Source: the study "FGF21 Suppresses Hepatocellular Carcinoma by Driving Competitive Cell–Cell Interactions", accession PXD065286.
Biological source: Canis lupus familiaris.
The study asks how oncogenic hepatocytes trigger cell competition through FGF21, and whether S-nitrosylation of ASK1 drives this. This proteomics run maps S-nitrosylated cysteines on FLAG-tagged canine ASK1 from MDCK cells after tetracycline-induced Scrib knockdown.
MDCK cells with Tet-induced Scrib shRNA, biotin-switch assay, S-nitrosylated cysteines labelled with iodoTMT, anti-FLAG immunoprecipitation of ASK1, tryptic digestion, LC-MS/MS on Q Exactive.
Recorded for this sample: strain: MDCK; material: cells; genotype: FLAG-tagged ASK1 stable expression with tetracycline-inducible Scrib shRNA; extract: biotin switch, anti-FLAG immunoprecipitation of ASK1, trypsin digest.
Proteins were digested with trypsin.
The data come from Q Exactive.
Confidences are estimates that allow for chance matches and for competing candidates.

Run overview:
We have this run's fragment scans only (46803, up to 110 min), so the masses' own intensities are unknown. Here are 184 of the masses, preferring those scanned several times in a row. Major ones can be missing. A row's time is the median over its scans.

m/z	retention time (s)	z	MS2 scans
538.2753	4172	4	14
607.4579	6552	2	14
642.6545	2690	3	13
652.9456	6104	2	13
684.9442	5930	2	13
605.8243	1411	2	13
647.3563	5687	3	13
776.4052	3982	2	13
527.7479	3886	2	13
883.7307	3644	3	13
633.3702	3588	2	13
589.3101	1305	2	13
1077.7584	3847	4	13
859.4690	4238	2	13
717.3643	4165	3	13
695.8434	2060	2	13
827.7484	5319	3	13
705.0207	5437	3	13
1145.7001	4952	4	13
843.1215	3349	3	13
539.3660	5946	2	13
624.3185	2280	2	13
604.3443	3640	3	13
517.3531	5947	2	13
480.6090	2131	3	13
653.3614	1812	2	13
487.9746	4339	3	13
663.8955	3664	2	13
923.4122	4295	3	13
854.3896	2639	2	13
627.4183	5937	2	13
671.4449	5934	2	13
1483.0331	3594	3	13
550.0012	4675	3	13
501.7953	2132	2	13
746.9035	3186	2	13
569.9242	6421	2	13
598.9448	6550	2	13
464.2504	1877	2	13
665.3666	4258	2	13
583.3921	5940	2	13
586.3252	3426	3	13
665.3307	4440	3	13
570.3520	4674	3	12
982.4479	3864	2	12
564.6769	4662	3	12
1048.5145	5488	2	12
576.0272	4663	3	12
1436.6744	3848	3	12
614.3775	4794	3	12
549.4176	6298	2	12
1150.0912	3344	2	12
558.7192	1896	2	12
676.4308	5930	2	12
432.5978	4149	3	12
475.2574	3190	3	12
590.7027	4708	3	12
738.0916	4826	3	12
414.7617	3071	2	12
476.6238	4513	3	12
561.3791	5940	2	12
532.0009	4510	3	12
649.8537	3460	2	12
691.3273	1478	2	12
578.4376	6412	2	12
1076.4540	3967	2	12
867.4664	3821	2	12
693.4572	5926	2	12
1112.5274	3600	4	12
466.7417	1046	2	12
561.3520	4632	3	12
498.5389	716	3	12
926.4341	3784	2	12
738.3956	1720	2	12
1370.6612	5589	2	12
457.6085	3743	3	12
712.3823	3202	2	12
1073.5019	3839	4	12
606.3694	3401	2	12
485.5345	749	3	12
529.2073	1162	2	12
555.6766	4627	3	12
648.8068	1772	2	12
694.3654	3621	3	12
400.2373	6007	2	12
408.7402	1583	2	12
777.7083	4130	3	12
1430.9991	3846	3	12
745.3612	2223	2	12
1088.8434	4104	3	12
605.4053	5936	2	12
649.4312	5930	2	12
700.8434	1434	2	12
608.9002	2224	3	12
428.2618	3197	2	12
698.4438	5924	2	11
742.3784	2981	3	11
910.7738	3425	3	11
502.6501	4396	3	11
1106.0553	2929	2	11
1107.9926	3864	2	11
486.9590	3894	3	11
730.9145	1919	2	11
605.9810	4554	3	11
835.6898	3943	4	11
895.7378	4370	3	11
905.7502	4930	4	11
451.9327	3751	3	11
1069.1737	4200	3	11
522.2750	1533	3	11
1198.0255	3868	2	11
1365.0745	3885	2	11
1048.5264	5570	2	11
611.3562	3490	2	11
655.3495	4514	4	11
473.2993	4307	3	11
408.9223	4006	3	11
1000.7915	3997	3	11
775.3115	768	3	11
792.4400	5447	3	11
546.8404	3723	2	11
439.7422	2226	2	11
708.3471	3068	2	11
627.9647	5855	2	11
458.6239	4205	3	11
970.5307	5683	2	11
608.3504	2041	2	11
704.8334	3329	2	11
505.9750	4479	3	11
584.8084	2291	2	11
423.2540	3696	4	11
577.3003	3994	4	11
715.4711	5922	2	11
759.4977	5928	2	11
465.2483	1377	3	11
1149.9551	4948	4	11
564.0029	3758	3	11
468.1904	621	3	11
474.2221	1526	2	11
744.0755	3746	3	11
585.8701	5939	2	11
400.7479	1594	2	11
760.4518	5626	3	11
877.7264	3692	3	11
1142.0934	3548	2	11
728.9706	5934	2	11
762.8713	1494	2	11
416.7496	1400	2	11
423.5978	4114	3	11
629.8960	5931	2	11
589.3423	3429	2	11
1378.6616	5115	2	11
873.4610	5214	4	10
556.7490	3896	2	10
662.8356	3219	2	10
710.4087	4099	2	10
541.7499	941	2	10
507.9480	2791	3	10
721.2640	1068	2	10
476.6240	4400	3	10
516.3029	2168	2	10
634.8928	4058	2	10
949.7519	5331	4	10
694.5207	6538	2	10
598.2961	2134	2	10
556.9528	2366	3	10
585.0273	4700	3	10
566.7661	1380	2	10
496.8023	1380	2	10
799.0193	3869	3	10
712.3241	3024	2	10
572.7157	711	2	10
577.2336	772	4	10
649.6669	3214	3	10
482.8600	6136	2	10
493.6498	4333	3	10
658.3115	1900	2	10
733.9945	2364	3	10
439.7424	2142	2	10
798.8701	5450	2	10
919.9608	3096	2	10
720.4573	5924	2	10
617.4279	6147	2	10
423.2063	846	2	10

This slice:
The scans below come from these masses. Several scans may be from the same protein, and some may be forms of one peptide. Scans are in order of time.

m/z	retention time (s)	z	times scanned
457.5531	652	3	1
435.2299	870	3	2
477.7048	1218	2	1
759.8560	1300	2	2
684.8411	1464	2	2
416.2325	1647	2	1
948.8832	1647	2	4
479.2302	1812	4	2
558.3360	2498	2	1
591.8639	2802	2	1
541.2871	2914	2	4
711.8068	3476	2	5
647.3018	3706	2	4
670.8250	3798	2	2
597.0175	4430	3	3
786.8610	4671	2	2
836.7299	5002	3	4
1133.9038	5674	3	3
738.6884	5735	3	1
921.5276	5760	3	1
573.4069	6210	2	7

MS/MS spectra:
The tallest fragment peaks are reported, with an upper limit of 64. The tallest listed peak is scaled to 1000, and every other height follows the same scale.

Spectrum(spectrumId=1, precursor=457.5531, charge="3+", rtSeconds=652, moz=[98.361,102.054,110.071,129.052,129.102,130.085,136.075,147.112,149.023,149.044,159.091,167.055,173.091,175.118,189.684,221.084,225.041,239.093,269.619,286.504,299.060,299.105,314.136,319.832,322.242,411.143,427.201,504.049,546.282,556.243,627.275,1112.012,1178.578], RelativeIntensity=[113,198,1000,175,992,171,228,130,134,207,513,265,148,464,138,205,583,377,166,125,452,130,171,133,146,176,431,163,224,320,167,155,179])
ID: KWEAAGTAEHDR
Match confidence: 0.90
Source protein: DLA class I alpha chain (DLA88, A0A6S4PYY1)
Assignments:
y1	175.118
y3	427.201
y4	556.243
y5	627.275
y4-H2O²⁺	269.619
Imm-E	102.054
Imm-H	110.071
Imm-W	159.091

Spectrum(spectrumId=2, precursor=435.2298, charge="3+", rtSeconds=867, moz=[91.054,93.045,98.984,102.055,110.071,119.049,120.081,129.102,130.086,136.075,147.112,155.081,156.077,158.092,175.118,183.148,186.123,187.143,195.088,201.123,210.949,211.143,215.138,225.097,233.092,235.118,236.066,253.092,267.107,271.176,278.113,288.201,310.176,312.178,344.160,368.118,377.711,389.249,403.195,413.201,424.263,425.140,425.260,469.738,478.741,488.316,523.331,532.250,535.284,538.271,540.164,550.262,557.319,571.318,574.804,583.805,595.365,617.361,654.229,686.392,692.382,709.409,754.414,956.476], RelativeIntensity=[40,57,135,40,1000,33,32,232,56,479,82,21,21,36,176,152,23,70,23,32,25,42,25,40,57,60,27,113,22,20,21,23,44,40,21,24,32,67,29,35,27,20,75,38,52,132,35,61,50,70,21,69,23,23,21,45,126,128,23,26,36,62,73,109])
ID: HPISDHEVTLR
Match confidence: 0.99
Source protein: DLA class I alpha chain (DLA88, A0A6S4PYY1)
Assignments:
y1	175.118
y2	288.201
y3	389.249
y4	488.316
y5	617.361
y6	754.414
y6²⁺	377.711
y8	956.476
y8²⁺	478.741
y9²⁺	535.284
y10²⁺	583.805
b2	235.118
b5	550.262
b6²⁺	344.160
y1-NH3	158.092
y2-NH3	271.176
y3-H2O²⁺	186.123
y8-H2O²⁺	469.738
y10-H2O²⁺	574.804
b5-H2O	532.250
int PI-CO	183.148
int TL-CO	187.143
int IS	201.123
int PI	211.143
int TL	215.138
int DH-CO	225.097
int DH	253.092
int HE	267.107
int PISD	413.201
Imm-E	102.055
Imm-H	110.071

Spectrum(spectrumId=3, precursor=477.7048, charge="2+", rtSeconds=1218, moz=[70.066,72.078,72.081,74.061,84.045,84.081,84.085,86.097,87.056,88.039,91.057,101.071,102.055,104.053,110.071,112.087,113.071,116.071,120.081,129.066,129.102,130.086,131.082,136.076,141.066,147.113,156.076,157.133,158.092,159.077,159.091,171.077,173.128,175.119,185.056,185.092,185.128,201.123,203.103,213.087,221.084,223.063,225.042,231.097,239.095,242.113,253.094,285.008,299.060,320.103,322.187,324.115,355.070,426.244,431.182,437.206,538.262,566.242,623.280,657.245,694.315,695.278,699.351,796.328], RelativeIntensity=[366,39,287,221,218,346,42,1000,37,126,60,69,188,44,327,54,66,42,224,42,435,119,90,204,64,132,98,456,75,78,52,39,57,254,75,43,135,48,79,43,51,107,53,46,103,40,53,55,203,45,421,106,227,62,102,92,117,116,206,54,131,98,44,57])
ID: GTTEEIC[+45.9877]R
Match confidence: 0.90
Source protein: Eukaryotic translation initiation factor 3 subunit C (LOC479795, A0A8C0PRH5)
Assignments:
y1	175.119
y2	324.115
y4	566.242
y5	695.278
y6	796.328
b2	159.077
y1-NH3	158.092
b2-H2O	141.066
b3-H2O	242.113
a2	131.082
Imm-T	74.061
Imm-E-H2O	84.045
Imm-L/I	86.097
Imm-E	102.055
Imm-R-NH3	112.087

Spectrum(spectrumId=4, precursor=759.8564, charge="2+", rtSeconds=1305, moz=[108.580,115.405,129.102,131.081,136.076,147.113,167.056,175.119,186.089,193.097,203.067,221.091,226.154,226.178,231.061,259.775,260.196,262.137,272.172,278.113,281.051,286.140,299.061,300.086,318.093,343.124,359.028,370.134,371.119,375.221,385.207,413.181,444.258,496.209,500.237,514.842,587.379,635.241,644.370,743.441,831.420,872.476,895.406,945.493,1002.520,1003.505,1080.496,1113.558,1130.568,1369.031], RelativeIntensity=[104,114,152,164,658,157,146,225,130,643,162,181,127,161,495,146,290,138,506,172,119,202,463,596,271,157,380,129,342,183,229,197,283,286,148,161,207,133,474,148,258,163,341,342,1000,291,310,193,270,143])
ID: DDSAQGSDVSLTAPR
Match confidence: 0.99
Source protein: DLA class I alpha chain (DLA88, A0A6S4PYY1)
Assignments:
y1	175.119
y2	272.172
y4	444.258
y6	644.370
y7	743.441
y9	945.493
y10	1002.520
y11	1130.568
b2	231.061
b3	318.093
y11-NH3	1113.558
b3-H2O	300.086
b4-H2O	371.119
a2	203.067

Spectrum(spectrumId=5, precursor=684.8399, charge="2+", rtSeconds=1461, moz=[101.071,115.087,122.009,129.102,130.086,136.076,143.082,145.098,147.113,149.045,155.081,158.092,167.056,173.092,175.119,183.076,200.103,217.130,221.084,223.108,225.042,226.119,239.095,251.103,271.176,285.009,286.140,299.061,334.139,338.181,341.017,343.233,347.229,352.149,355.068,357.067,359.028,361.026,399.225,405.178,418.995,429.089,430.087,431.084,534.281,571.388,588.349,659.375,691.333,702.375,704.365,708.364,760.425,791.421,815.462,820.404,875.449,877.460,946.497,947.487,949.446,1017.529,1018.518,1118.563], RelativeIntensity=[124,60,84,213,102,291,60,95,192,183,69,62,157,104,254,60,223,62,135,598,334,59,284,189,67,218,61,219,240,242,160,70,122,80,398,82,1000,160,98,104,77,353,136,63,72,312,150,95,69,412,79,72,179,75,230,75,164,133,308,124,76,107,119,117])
ID: SYTAADTAAQITR
Match confidence: 0.99
Source protein: DLA class I alpha chain (DLA88, A0A6S4PYY1)
Assignments:
y1	175.119
y5	588.349
y6	659.375
y7	760.425
y8	875.449
y9	946.497
y10	1017.529
y11	1118.563
b2	251.103
b3	352.149
y1-NH3	158.092
b3-H2O	334.139
b4-H2O	405.178
a2	223.108
Imm-Q	101.071
Imm-Y	136.076

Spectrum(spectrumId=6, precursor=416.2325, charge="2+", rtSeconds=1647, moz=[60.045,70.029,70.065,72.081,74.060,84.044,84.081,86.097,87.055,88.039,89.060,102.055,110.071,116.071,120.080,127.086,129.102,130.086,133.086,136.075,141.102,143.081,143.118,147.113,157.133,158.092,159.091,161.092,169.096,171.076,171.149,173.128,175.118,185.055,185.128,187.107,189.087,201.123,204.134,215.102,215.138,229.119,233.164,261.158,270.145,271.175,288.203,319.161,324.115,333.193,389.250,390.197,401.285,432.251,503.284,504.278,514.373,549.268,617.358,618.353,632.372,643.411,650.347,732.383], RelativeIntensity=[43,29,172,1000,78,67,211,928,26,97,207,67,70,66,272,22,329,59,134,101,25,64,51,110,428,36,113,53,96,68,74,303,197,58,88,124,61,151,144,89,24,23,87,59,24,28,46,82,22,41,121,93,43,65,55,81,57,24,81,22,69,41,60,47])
ID: VDLDTLR
Match confidence: 0.99
Source protein: DLA class I alpha chain (DLA88, A0A6S4PYY1)
Assignments:
y1	175.118
y2	288.203
y3	389.250
y4	504.278
y5	617.358
y6	732.383
b2	215.102
y1-NH3	158.092
y2-NH3	271.175
a2	187.107
Imm-V	72.081
Imm-T	74.060
Imm-L/I	86.097
Imm-D	88.039

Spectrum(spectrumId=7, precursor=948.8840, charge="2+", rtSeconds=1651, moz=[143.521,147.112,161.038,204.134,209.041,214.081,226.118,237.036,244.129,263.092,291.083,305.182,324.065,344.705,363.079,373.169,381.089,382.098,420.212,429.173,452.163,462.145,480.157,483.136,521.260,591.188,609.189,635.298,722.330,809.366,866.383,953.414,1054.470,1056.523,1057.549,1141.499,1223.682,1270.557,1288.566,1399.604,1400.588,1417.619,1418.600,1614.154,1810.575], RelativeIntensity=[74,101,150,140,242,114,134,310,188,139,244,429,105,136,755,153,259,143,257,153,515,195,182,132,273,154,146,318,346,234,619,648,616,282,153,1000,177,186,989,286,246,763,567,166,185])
ID: SC[+45.9877]SGVEFSTSGSSNTDTGK
Match confidence: 0.90
Source protein: Non-selective voltage-gated ion channel VDAC2 (VDAC2, A0A8P0SPB4)
Assignments:
y1	147.112
y2	204.134
y3	305.182
y4	420.212
y5	521.260
y6	635.298
y7	722.330
y8	809.366
y9	866.383
y10	953.414
y11	1054.470
y12	1141.499
y13	1288.566
y14	1417.619
b2	237.036
b3	324.065
b4	381.089
b5	480.157
y13-H2O	1270.557
y14-H2O	1399.604
y14-NH3	1400.588
b4-H2O	363.079
b5-H2O	462.145
b6-H2O	591.188
a2	209.041
a5	452.163
int SGV-H2O	226.118
int SGV	244.129
int SGVE	373.169

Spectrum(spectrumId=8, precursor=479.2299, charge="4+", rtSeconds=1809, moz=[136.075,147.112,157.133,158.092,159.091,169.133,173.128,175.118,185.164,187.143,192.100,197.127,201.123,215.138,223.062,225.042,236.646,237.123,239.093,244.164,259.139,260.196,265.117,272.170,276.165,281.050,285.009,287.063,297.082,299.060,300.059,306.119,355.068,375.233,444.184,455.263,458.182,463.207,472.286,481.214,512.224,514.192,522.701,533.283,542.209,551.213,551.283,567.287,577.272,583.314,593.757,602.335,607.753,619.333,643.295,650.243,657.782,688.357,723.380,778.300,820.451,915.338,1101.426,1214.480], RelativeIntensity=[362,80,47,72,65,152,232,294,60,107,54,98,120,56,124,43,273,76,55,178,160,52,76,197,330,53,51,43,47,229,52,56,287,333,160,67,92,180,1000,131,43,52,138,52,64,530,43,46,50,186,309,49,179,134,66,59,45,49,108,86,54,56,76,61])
ID: YTC[+45.9877]HVQHEGLVEPVTR
Match confidence: 0.90
Source protein: DLA class I alpha chain (DLA88, A0A6S4PYY1)
Assignments:
y1	175.118
y2	276.165
y3	375.233
y4	472.286
y4²⁺	236.646
b2	265.117
b5	650.243
b6	778.300
b7²⁺	458.182
b8²⁺	522.701
b9	1101.426
b9²⁺	551.213
b10²⁺	607.753
y1-NH3	158.092
y2-NH3	259.139
y4-NH3	455.263
y5-H2O	583.314
b8-NH3²⁺	514.192
b9-H2O²⁺	542.209
a2	237.123
int PV-CO	169.133
int VT-CO	173.128
int PV	197.127
int VT	201.123
int C[+45.9877]H	287.063
Imm-Y	136.075

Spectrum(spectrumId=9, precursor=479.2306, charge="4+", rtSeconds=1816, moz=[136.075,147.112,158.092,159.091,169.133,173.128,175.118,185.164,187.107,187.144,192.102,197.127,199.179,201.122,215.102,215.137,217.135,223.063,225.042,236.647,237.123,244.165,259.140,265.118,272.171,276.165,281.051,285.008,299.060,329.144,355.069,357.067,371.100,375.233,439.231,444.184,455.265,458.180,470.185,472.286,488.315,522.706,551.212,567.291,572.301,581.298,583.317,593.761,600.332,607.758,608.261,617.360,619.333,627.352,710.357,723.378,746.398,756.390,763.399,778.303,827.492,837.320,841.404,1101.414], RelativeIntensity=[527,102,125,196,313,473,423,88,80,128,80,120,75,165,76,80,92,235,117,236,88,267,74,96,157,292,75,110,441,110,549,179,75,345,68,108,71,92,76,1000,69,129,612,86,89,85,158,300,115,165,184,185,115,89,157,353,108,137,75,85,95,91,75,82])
The same precursor as scan 8 and at about the same time. Shared peaks include scan 8's b9, b9²⁺, b10²⁺, y1, y2, y3, y4 and y4²⁺.
ID: YTC[+45.9877]HVQHEGLVEPVTR
Match confidence: 0.90
Source protein: DLA class I alpha chain (DLA88, A0A6S4PYY1)
Assignments:
y1	175.118
y2	276.165
y3	375.233
y4	472.286
y4²⁺	236.647
b2	265.118
b6	778.303
b7²⁺	458.180
b8²⁺	522.706
b9	1101.414
b9²⁺	551.212
b10²⁺	607.758
y1-NH3	158.092
y2-NH3	259.140
y4-NH3	455.265
y5-H2O	583.317
a2	237.123
Imm-Y	136.075
b10²⁺ M+1	608.261

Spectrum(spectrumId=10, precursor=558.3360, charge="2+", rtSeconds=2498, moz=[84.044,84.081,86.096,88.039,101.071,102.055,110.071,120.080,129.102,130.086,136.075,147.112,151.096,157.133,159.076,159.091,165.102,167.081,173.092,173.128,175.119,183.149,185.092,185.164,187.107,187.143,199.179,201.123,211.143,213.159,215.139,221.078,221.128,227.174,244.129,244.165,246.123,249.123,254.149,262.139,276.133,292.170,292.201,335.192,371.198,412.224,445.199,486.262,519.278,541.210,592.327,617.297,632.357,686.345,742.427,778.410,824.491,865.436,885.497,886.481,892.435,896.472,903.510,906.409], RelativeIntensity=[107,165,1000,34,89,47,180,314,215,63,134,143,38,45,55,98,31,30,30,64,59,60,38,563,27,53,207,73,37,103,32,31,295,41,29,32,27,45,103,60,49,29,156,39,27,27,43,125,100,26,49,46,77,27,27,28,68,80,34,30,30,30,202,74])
ID: VIGTLLGTVDK
Match confidence: 0.75
Source protein: Eukaryotic translation initiation factor 3 subunit F (EIF3F, A0A8C0QA67), if the peptide is right
Assignments:
y1	147.112
y2	262.139
y5	519.278
y6	632.357
y9	903.510
b2	213.159
y1-H2O	129.102
y1-NH3	130.086
y2-H2O	244.129
y9-H2O	885.497
y9-NH3	886.481
a2	185.164
Imm-K-NH3	84.081
Imm-L/I	86.096
Imm-D	88.039

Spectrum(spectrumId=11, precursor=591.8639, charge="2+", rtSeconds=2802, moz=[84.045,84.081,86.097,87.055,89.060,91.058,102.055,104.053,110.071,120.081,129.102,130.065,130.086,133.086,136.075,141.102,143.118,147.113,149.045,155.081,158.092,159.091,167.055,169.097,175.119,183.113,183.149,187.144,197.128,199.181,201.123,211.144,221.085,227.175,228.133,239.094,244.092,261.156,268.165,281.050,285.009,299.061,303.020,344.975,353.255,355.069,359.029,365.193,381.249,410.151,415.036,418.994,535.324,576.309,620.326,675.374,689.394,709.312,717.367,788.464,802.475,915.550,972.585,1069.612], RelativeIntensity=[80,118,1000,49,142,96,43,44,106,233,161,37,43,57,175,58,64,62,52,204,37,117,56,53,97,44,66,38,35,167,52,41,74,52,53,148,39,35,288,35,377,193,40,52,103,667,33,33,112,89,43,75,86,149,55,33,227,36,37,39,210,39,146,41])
ID: IPGIIISASGVR
Match confidence: 0.99
Source protein: DNA replication licensing factor MCM5 (A0A8C0RE51)
Assignments:
y1	175.119
y6	576.309
y7	689.394
y8	802.475
y10	972.585
y11²⁺	535.324
b2	211.144
b3	268.165
b4	381.249
y1-NH3	158.092
a2	183.149
a4	353.255
Imm-L/I	86.097

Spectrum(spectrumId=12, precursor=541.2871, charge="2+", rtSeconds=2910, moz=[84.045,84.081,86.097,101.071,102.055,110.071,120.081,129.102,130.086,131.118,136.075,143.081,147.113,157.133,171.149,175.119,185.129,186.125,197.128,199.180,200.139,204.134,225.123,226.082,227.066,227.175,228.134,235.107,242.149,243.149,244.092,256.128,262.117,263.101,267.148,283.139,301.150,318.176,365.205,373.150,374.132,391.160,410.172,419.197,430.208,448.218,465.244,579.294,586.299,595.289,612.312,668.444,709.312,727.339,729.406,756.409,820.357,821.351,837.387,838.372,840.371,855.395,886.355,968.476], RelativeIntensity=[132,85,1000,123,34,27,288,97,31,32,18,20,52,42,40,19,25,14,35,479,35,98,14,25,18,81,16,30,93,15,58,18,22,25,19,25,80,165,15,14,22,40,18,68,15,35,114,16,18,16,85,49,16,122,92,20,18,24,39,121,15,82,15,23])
ID: LLQDFFNGK
Match confidence: 0.99
Source protein: Heat shock cognate 71 kDa protein (LOC119873859, A0A8C0SFV4)
Assignments:
y1	147.113
y2	204.134
y3	318.176
y4	465.244
y5	612.312
y6	727.339
y7	855.395
y8	968.476
b2	227.175
y1-H2O	129.102
y1-NH3	130.086
y2-H2O	186.125
y3-NH3	301.150
y4-NH3	448.218
y5-NH3	595.289
y7-H2O	837.387
y7-NH3	838.372
y7-H2O²⁺	419.197
a2	199.180
int DF-CO	235.107
int LQ	242.149
int QD	244.092
int FN	262.117
int DF	263.101
int QDF	391.160
int DFF	410.172
Imm-Q-NH3	84.045
Imm-K-NH3	84.081
Imm-L/I	86.097
Imm-Q	101.071
Imm-F	120.081

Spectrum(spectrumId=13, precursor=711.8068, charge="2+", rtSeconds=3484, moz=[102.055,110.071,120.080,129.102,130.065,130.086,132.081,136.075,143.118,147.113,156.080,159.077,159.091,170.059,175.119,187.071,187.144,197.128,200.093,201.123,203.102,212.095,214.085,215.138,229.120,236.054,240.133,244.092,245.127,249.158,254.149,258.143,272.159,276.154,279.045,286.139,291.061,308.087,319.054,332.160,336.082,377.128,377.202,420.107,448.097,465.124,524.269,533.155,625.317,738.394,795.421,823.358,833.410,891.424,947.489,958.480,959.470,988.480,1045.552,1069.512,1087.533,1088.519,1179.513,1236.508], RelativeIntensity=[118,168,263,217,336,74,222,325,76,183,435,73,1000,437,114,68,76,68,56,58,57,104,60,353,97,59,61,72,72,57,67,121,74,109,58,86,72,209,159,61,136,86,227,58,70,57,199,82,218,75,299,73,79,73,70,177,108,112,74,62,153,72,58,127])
ID: WC[+45.9877]EYGLTFTEK
Match confidence: 0.90
Source protein: Non-selective voltage-gated ion channel VDAC2 (VDAC2, A0A8P0SPB4)
Assignments:
y1	147.113
y2	276.154
y3	377.202
y4	524.269
y5	625.317
y6	738.394
y7	795.421
y8	958.480
y9	1087.533
y10	1236.508
b2	336.082
b3	465.124
y1-H2O	129.102
y1-NH3	130.086
y2-H2O	258.143
y9-H2O	1069.512
a2	308.087
int LT-CO	187.144
int LT-H2O	197.128
int LT	215.138
int GLT-H2O	254.149
int GLT	272.159
int C[+45.9877]E	279.045
Imm-E	102.055
Imm-F	120.080
Imm-Y	136.075
Imm-W	159.091

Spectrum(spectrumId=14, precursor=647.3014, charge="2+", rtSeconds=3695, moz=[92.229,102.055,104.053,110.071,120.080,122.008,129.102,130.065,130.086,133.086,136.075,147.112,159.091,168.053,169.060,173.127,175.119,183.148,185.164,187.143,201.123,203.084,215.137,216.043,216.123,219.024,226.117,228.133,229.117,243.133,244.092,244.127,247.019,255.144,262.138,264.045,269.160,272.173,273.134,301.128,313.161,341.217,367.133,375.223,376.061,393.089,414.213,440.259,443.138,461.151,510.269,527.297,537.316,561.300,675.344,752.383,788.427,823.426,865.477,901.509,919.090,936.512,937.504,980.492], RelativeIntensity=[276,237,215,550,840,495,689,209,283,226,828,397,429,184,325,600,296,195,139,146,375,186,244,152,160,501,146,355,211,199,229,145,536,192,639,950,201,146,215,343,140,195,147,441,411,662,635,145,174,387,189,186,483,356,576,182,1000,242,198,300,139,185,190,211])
ID: C[+45.9877]NEIINWLDK
Match confidence: 0.90
Source protein: Heat shock cognate 71 kDa protein (LOC119873859, A0A8C0SFV4)
Assignments:
y1	147.112
y2	262.138
y3	375.223
y4	561.300
y5	675.344
y6	788.427
y7	901.509
b2	264.045
b3	393.089
y1-H2O	129.102
y1-NH3	130.086
y2-H2O	244.127
b2-NH3	247.019
b3-NH3	376.061
a1	122.008
int IIN	341.217
int INW	414.213
int IINW	527.297
Imm-E	102.055
Imm-W	159.091

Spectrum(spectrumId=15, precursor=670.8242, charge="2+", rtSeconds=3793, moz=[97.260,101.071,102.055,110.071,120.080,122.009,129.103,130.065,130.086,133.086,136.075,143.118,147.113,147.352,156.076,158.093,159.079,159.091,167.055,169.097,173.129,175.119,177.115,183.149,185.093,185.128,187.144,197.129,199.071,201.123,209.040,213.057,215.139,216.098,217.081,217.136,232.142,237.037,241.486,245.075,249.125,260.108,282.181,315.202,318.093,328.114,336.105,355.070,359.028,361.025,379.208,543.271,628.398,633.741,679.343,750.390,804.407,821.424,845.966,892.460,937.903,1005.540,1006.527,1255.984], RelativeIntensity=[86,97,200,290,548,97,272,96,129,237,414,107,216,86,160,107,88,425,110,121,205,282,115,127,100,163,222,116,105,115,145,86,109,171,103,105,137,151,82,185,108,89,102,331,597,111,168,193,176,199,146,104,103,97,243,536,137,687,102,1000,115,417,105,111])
ID: C[+45.9877]SVLAAANSVFGR
Match confidence: 0.90
Source protein: DNA replication licensing factor MCM5 (A0A8C0RE51)
Assignments:
y1	175.119
y2	232.142
y3	379.208
y6	679.343
y7	750.390
y8	821.424
y9	892.460
y10	1005.540
b2	237.037
b3	336.105
y1-NH3	158.093
y8-NH3	804.407
b3-H2O	318.093
a1	122.009
a2	209.040
int LA	185.128
Imm-F	120.080

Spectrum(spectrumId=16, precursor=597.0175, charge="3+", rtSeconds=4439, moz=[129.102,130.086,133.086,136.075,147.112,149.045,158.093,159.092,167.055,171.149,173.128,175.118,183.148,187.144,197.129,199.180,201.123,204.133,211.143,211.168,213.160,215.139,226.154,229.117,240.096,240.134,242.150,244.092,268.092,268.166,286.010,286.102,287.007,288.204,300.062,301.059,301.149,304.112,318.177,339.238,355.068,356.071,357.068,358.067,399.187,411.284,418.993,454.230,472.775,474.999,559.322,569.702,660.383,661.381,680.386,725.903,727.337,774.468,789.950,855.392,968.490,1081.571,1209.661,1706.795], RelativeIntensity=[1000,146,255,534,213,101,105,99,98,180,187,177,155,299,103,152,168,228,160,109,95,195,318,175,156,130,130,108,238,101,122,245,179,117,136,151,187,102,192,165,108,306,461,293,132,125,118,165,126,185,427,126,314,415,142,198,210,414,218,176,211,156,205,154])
Compared with scan 12, the neutral mass is about 707.47 Da heavier. Recurring here: scan 12's y1, y2, y3, y6, y7 and y8.
ID: IPKIQKLLQDFFNGK
Match confidence: 0.99
Source protein: Heat shock cognate 71 kDa protein (LOC119873859, A0A8C0SFV4)
Assignments:
y1	147.112
y2	204.133
y3	318.177
y6	727.337
y7	855.392
y8	968.490
y9	1081.571
y10	1209.661
y12²⁺	725.903
y13²⁺	789.950
y14³⁺	559.322
b2	211.143
b3	339.238
b7²⁺	411.284
y1-H2O	129.102
y1-NH3	130.086
y3-NH3	301.149
a2	183.148

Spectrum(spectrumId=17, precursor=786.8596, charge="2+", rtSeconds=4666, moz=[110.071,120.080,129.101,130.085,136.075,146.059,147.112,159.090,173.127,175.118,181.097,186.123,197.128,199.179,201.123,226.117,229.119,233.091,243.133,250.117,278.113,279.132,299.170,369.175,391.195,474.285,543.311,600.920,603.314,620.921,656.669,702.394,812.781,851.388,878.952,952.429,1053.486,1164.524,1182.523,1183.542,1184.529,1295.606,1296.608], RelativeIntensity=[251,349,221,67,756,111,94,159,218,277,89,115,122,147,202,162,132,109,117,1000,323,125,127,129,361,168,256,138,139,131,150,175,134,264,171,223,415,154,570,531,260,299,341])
ID: NYLETTC[+45.9877]VEWLR
Match confidence: 0.90
Source protein: DLA class I alpha chain (DLA88, A0A6S4PYY1)
Assignments:
y1	175.118
y3	474.285
y4	603.314
y5	702.394
y6	851.388
y7	952.429
y8	1053.486
y9	1182.523
y10	1295.606
b2	278.113
b3	391.195
y9-H2O	1164.524
a2	250.117
int VE-CO	201.123
int VE	229.119
int LE	243.133
Imm-Y	136.075
Imm-W	159.090
y10 M+1	1296.608

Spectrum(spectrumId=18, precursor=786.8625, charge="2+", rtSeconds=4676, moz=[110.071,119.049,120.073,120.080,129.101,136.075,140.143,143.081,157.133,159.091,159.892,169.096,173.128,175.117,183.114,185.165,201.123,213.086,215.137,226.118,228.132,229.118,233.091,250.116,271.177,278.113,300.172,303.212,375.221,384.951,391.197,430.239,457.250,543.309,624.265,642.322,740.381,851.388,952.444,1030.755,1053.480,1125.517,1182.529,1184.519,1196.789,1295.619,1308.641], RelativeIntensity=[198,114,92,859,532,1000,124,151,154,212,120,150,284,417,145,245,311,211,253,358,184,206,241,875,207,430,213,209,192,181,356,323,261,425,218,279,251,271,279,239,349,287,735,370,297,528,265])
Same precursor as scan 17 and at about the same time. The peaks in common include that scan's b2, b3, y1, y6, y7, y8, y9 and y10.
ID: NYLETTC[+45.9877]VEWLR
Match confidence: 0.90
Source protein: DLA class I alpha chain (DLA88, A0A6S4PYY1)
Assignments:
y1	175.117
y6	851.388
y7	952.444
y8	1053.480
y9	1182.529
y10	1295.619
b2	278.113
b3	391.197
y2-NH3	271.177
y3-NH3	457.250
a2	250.116
int VE-CO	201.123
int VE	229.118
int WL	300.172
Imm-Y	136.075
Imm-W	159.091

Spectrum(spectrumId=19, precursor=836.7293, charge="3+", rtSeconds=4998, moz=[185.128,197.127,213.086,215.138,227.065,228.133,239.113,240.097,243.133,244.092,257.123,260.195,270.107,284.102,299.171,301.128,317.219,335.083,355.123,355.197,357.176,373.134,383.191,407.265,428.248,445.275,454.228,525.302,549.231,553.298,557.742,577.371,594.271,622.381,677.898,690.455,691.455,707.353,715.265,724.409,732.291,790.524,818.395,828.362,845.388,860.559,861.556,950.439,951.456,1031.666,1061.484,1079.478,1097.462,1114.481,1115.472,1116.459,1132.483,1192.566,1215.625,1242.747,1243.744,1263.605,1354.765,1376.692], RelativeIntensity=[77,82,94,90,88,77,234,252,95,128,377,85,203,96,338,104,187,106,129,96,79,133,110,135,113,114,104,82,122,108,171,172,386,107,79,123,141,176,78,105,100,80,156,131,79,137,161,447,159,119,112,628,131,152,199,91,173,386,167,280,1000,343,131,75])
ID: WNTDNTLGTEIAIEDQIC[+45.9877]QGLK
Match confidence: 0.90
Source protein: Non-selective voltage-gated ion channel VDAC2 (VDAC2, A0A8P0SPB4)
Assignments:
y2	260.195
y3	317.219
y4	445.275
y5	594.271
y6	707.353
y8	950.439
y9	1079.478
y10	1192.566
y11	1263.605
y12	1376.692
b2	301.128
b6	732.291
b7	845.388
b10	1132.483
y4-NH3	428.248
y7-NH3	818.395
y9-H2O	1061.484
b2-NH3	284.102
b6-NH3	715.265
b7-NH3	828.362
b10-H2O	1114.481
b10-NH3	1115.472
int QGL	299.171
int C[+45.9877]QG	335.083
int EDQ-H2O	355.123
int DQI	357.176
int EDQ	373.134

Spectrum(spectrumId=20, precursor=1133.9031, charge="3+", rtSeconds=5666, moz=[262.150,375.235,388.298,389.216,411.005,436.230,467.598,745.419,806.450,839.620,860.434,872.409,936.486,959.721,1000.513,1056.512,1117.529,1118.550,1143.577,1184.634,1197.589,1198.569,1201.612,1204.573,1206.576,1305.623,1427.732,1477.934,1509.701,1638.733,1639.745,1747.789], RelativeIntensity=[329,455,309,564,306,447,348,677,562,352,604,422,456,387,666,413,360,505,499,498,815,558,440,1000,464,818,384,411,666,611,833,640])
ID: LFQVSTLDAALSGTLSGVEGFTSQEDQELLSR isolated at M+1
Match confidence: 0.90
Source protein: DNA replication licensing factor MCM5 (A0A8C0RE51)
Assignments:
y2	262.150
y3	375.235
y6	745.419
y7	860.434
y9	1117.529
y10	1204.573
y11	1305.623
y13	1509.701
y14	1638.733
b3	389.216
y14 M+1	1639.745

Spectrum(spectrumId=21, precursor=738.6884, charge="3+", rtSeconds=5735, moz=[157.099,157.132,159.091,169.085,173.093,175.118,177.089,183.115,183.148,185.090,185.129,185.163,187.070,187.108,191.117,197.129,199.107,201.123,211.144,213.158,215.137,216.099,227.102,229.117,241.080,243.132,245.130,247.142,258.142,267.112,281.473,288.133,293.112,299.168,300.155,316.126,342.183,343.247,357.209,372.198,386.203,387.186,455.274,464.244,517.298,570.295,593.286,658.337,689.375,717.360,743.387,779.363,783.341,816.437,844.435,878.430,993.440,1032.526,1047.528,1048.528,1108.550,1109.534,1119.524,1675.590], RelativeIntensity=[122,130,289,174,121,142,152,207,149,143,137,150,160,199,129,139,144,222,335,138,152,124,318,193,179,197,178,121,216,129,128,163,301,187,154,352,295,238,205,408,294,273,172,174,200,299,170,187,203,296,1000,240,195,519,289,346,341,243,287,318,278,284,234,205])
ID: FPLMLDVYELC[+45.9877]TPELQEK
Match confidence: 0.90
Source protein: Ubiquitin carboxyl-terminal hydrolase (USP14, A0A8C0NS40)
Assignments:
y4	517.298
y6	743.387
y6²⁺	372.198
y7	844.435
y8	993.440
b2	245.130
b6	717.360
b7	816.437
b9	1108.550
y2-H2O	258.142
y3-H2O	386.203
y3-NH3	387.186
int PLM	342.183
int PLMLD	570.295

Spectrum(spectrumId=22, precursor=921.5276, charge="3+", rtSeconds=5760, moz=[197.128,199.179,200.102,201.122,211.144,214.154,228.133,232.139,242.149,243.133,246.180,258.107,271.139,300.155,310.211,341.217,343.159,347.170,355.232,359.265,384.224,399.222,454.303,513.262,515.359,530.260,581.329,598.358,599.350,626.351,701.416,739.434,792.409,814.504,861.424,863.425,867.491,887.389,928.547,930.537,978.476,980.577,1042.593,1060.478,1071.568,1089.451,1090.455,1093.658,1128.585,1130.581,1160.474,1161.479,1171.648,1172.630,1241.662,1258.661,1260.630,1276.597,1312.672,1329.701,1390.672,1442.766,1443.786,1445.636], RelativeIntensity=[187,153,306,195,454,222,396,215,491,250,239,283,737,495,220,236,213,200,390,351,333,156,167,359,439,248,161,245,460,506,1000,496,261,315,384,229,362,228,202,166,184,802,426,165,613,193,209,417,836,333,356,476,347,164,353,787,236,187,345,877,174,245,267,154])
ID: AAQIELLQLLVQIASENNLGEGVIVK
Match confidence: 0.99
Source protein: Eukaryotic translation initiation factor 3 subunit C (LOC479795, A0A8C0PRH5)
Assignments:
y2	246.180
y3	359.265
y5	515.359
y7	701.416
y8	814.504
y9	928.547
y10	1042.593
y12	1258.661
y13	1329.701
y14	1442.766
b3	271.139
b4	384.224
b5	513.262
b6	626.351
b7	739.434
b8	867.491
b9	980.577
b10	1093.658
y13-NH3	1312.672
a6	598.358
int AQ	200.102
int QI-CO	214.154
int VQ	228.133
int QI	242.149
int IE	243.133
int LGE	300.155
int LVQ	341.217
int GEGV	343.159
int LLQ	355.232
int EGVI	399.222
int QLLV	454.303

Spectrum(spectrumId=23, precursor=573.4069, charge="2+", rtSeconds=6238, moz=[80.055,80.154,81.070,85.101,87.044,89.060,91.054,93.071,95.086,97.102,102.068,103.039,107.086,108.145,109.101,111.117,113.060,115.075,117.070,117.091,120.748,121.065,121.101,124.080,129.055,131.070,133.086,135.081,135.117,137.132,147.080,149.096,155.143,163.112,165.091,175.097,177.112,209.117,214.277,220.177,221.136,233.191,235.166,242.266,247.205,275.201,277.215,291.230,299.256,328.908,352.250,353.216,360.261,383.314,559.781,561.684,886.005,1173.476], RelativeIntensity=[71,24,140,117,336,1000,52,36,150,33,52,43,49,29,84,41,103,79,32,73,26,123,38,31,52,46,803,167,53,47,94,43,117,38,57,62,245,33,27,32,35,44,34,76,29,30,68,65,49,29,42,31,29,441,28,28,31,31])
ID: unassigned

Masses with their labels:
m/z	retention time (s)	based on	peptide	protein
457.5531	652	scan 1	KWEAAGTAEHDR	DLA88
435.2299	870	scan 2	HPISDHEVTLR	DLA88
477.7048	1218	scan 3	GTTEEIC[+45.9877]R	Eukaryotic translation initiation factor 3 subunit C (A0A8C0PRH5)
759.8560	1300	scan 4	DDSAQGSDVSLTAPR	DLA88
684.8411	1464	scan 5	SYTAADTAAQITR	DLA88
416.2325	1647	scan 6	VDLDTLR	DLA88
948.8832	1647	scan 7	SC[+45.9877]SGVEFSTSGSSNTDTGK	VDAC2
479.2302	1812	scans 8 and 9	YTC[+45.9877]HVQHEGLVEPVTR	DLA88
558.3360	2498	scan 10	VIGTLLGTVDK (uncertain)	EIF3F, if the peptide is right
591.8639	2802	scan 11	IPGIIISASGVR	DNA replication licensing factor MCM5 (A0A8C0RE51)
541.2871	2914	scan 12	LLQDFFNGK	Heat shock cognate 71 kDa protein (A0A8C0SFV4)
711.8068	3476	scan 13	WC[+45.9877]EYGLTFTEK	VDAC2
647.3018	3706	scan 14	C[+45.9877]NEIINWLDK	Heat shock cognate 71 kDa protein (A0A8C0SFV4)
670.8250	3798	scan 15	C[+45.9877]SVLAAANSVFGR	DNA replication licensing factor MCM5 (A0A8C0RE51)
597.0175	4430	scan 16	IPKIQKLLQDFFNGK	Heat shock cognate 71 kDa protein (A0A8C0SFV4)
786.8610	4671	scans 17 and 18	NYLETTC[+45.9877]VEWLR	DLA88
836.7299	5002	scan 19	WNTDNTLGTEIAIEDQIC[+45.9877]QGLK	VDAC2
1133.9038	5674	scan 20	LFQVSTLDAALSGTLSGVEGFTSQEDQELLSR isolated at M+1	DNA replication licensing factor MCM5 (A0A8C0RE51)
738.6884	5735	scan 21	FPLMLDVYELC[+45.9877]TPELQEK	USP14
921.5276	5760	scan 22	AAQIELLQLLVQIASENNLGEGVIVK	Eukaryotic translation initiation factor 3 subunit C (A0A8C0PRH5)
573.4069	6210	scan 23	unassigned	-

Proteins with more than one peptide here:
- Scans 1, 2, 4, 5, 6, 8, 9, 17 and 18: 7 peptides of DLA class I alpha chain (DLA88, A0A6S4PYY1). These scans cover residues 100-106, 156-168, 170-193, 216-226, 281-296 and 347-361 of its 362 residues.
- Scans 3 and 22: 2 peptides of Eukaryotic translation initiation factor 3 subunit C (LOC479795, A0A8C0PRH5). These scans cover residues 348-373 and 494-501 of its 960 residues.
- Scans 7, 13 and 19: 3 peptides of Non-selective voltage-gated ion channel VDAC2 (VDAC2, A0A8P0SPB4). These scans cover residues 48-66 and 77-109 of its 296 residues.
- Scans 11, 15 and 20: 3 peptides of DNA replication licensing factor MCM5 (A0A8C0RE51). These scans cover residues 340-351, 671-683 and 832-863 of its 1072 residues.
- Scans 12, 14 and 16: 3 peptides of Heat shock cognate 71 kDa protein (LOC119873859, A0A8C0SFV4). These scans cover residues 352-366 and 583-592 of its 680 residues.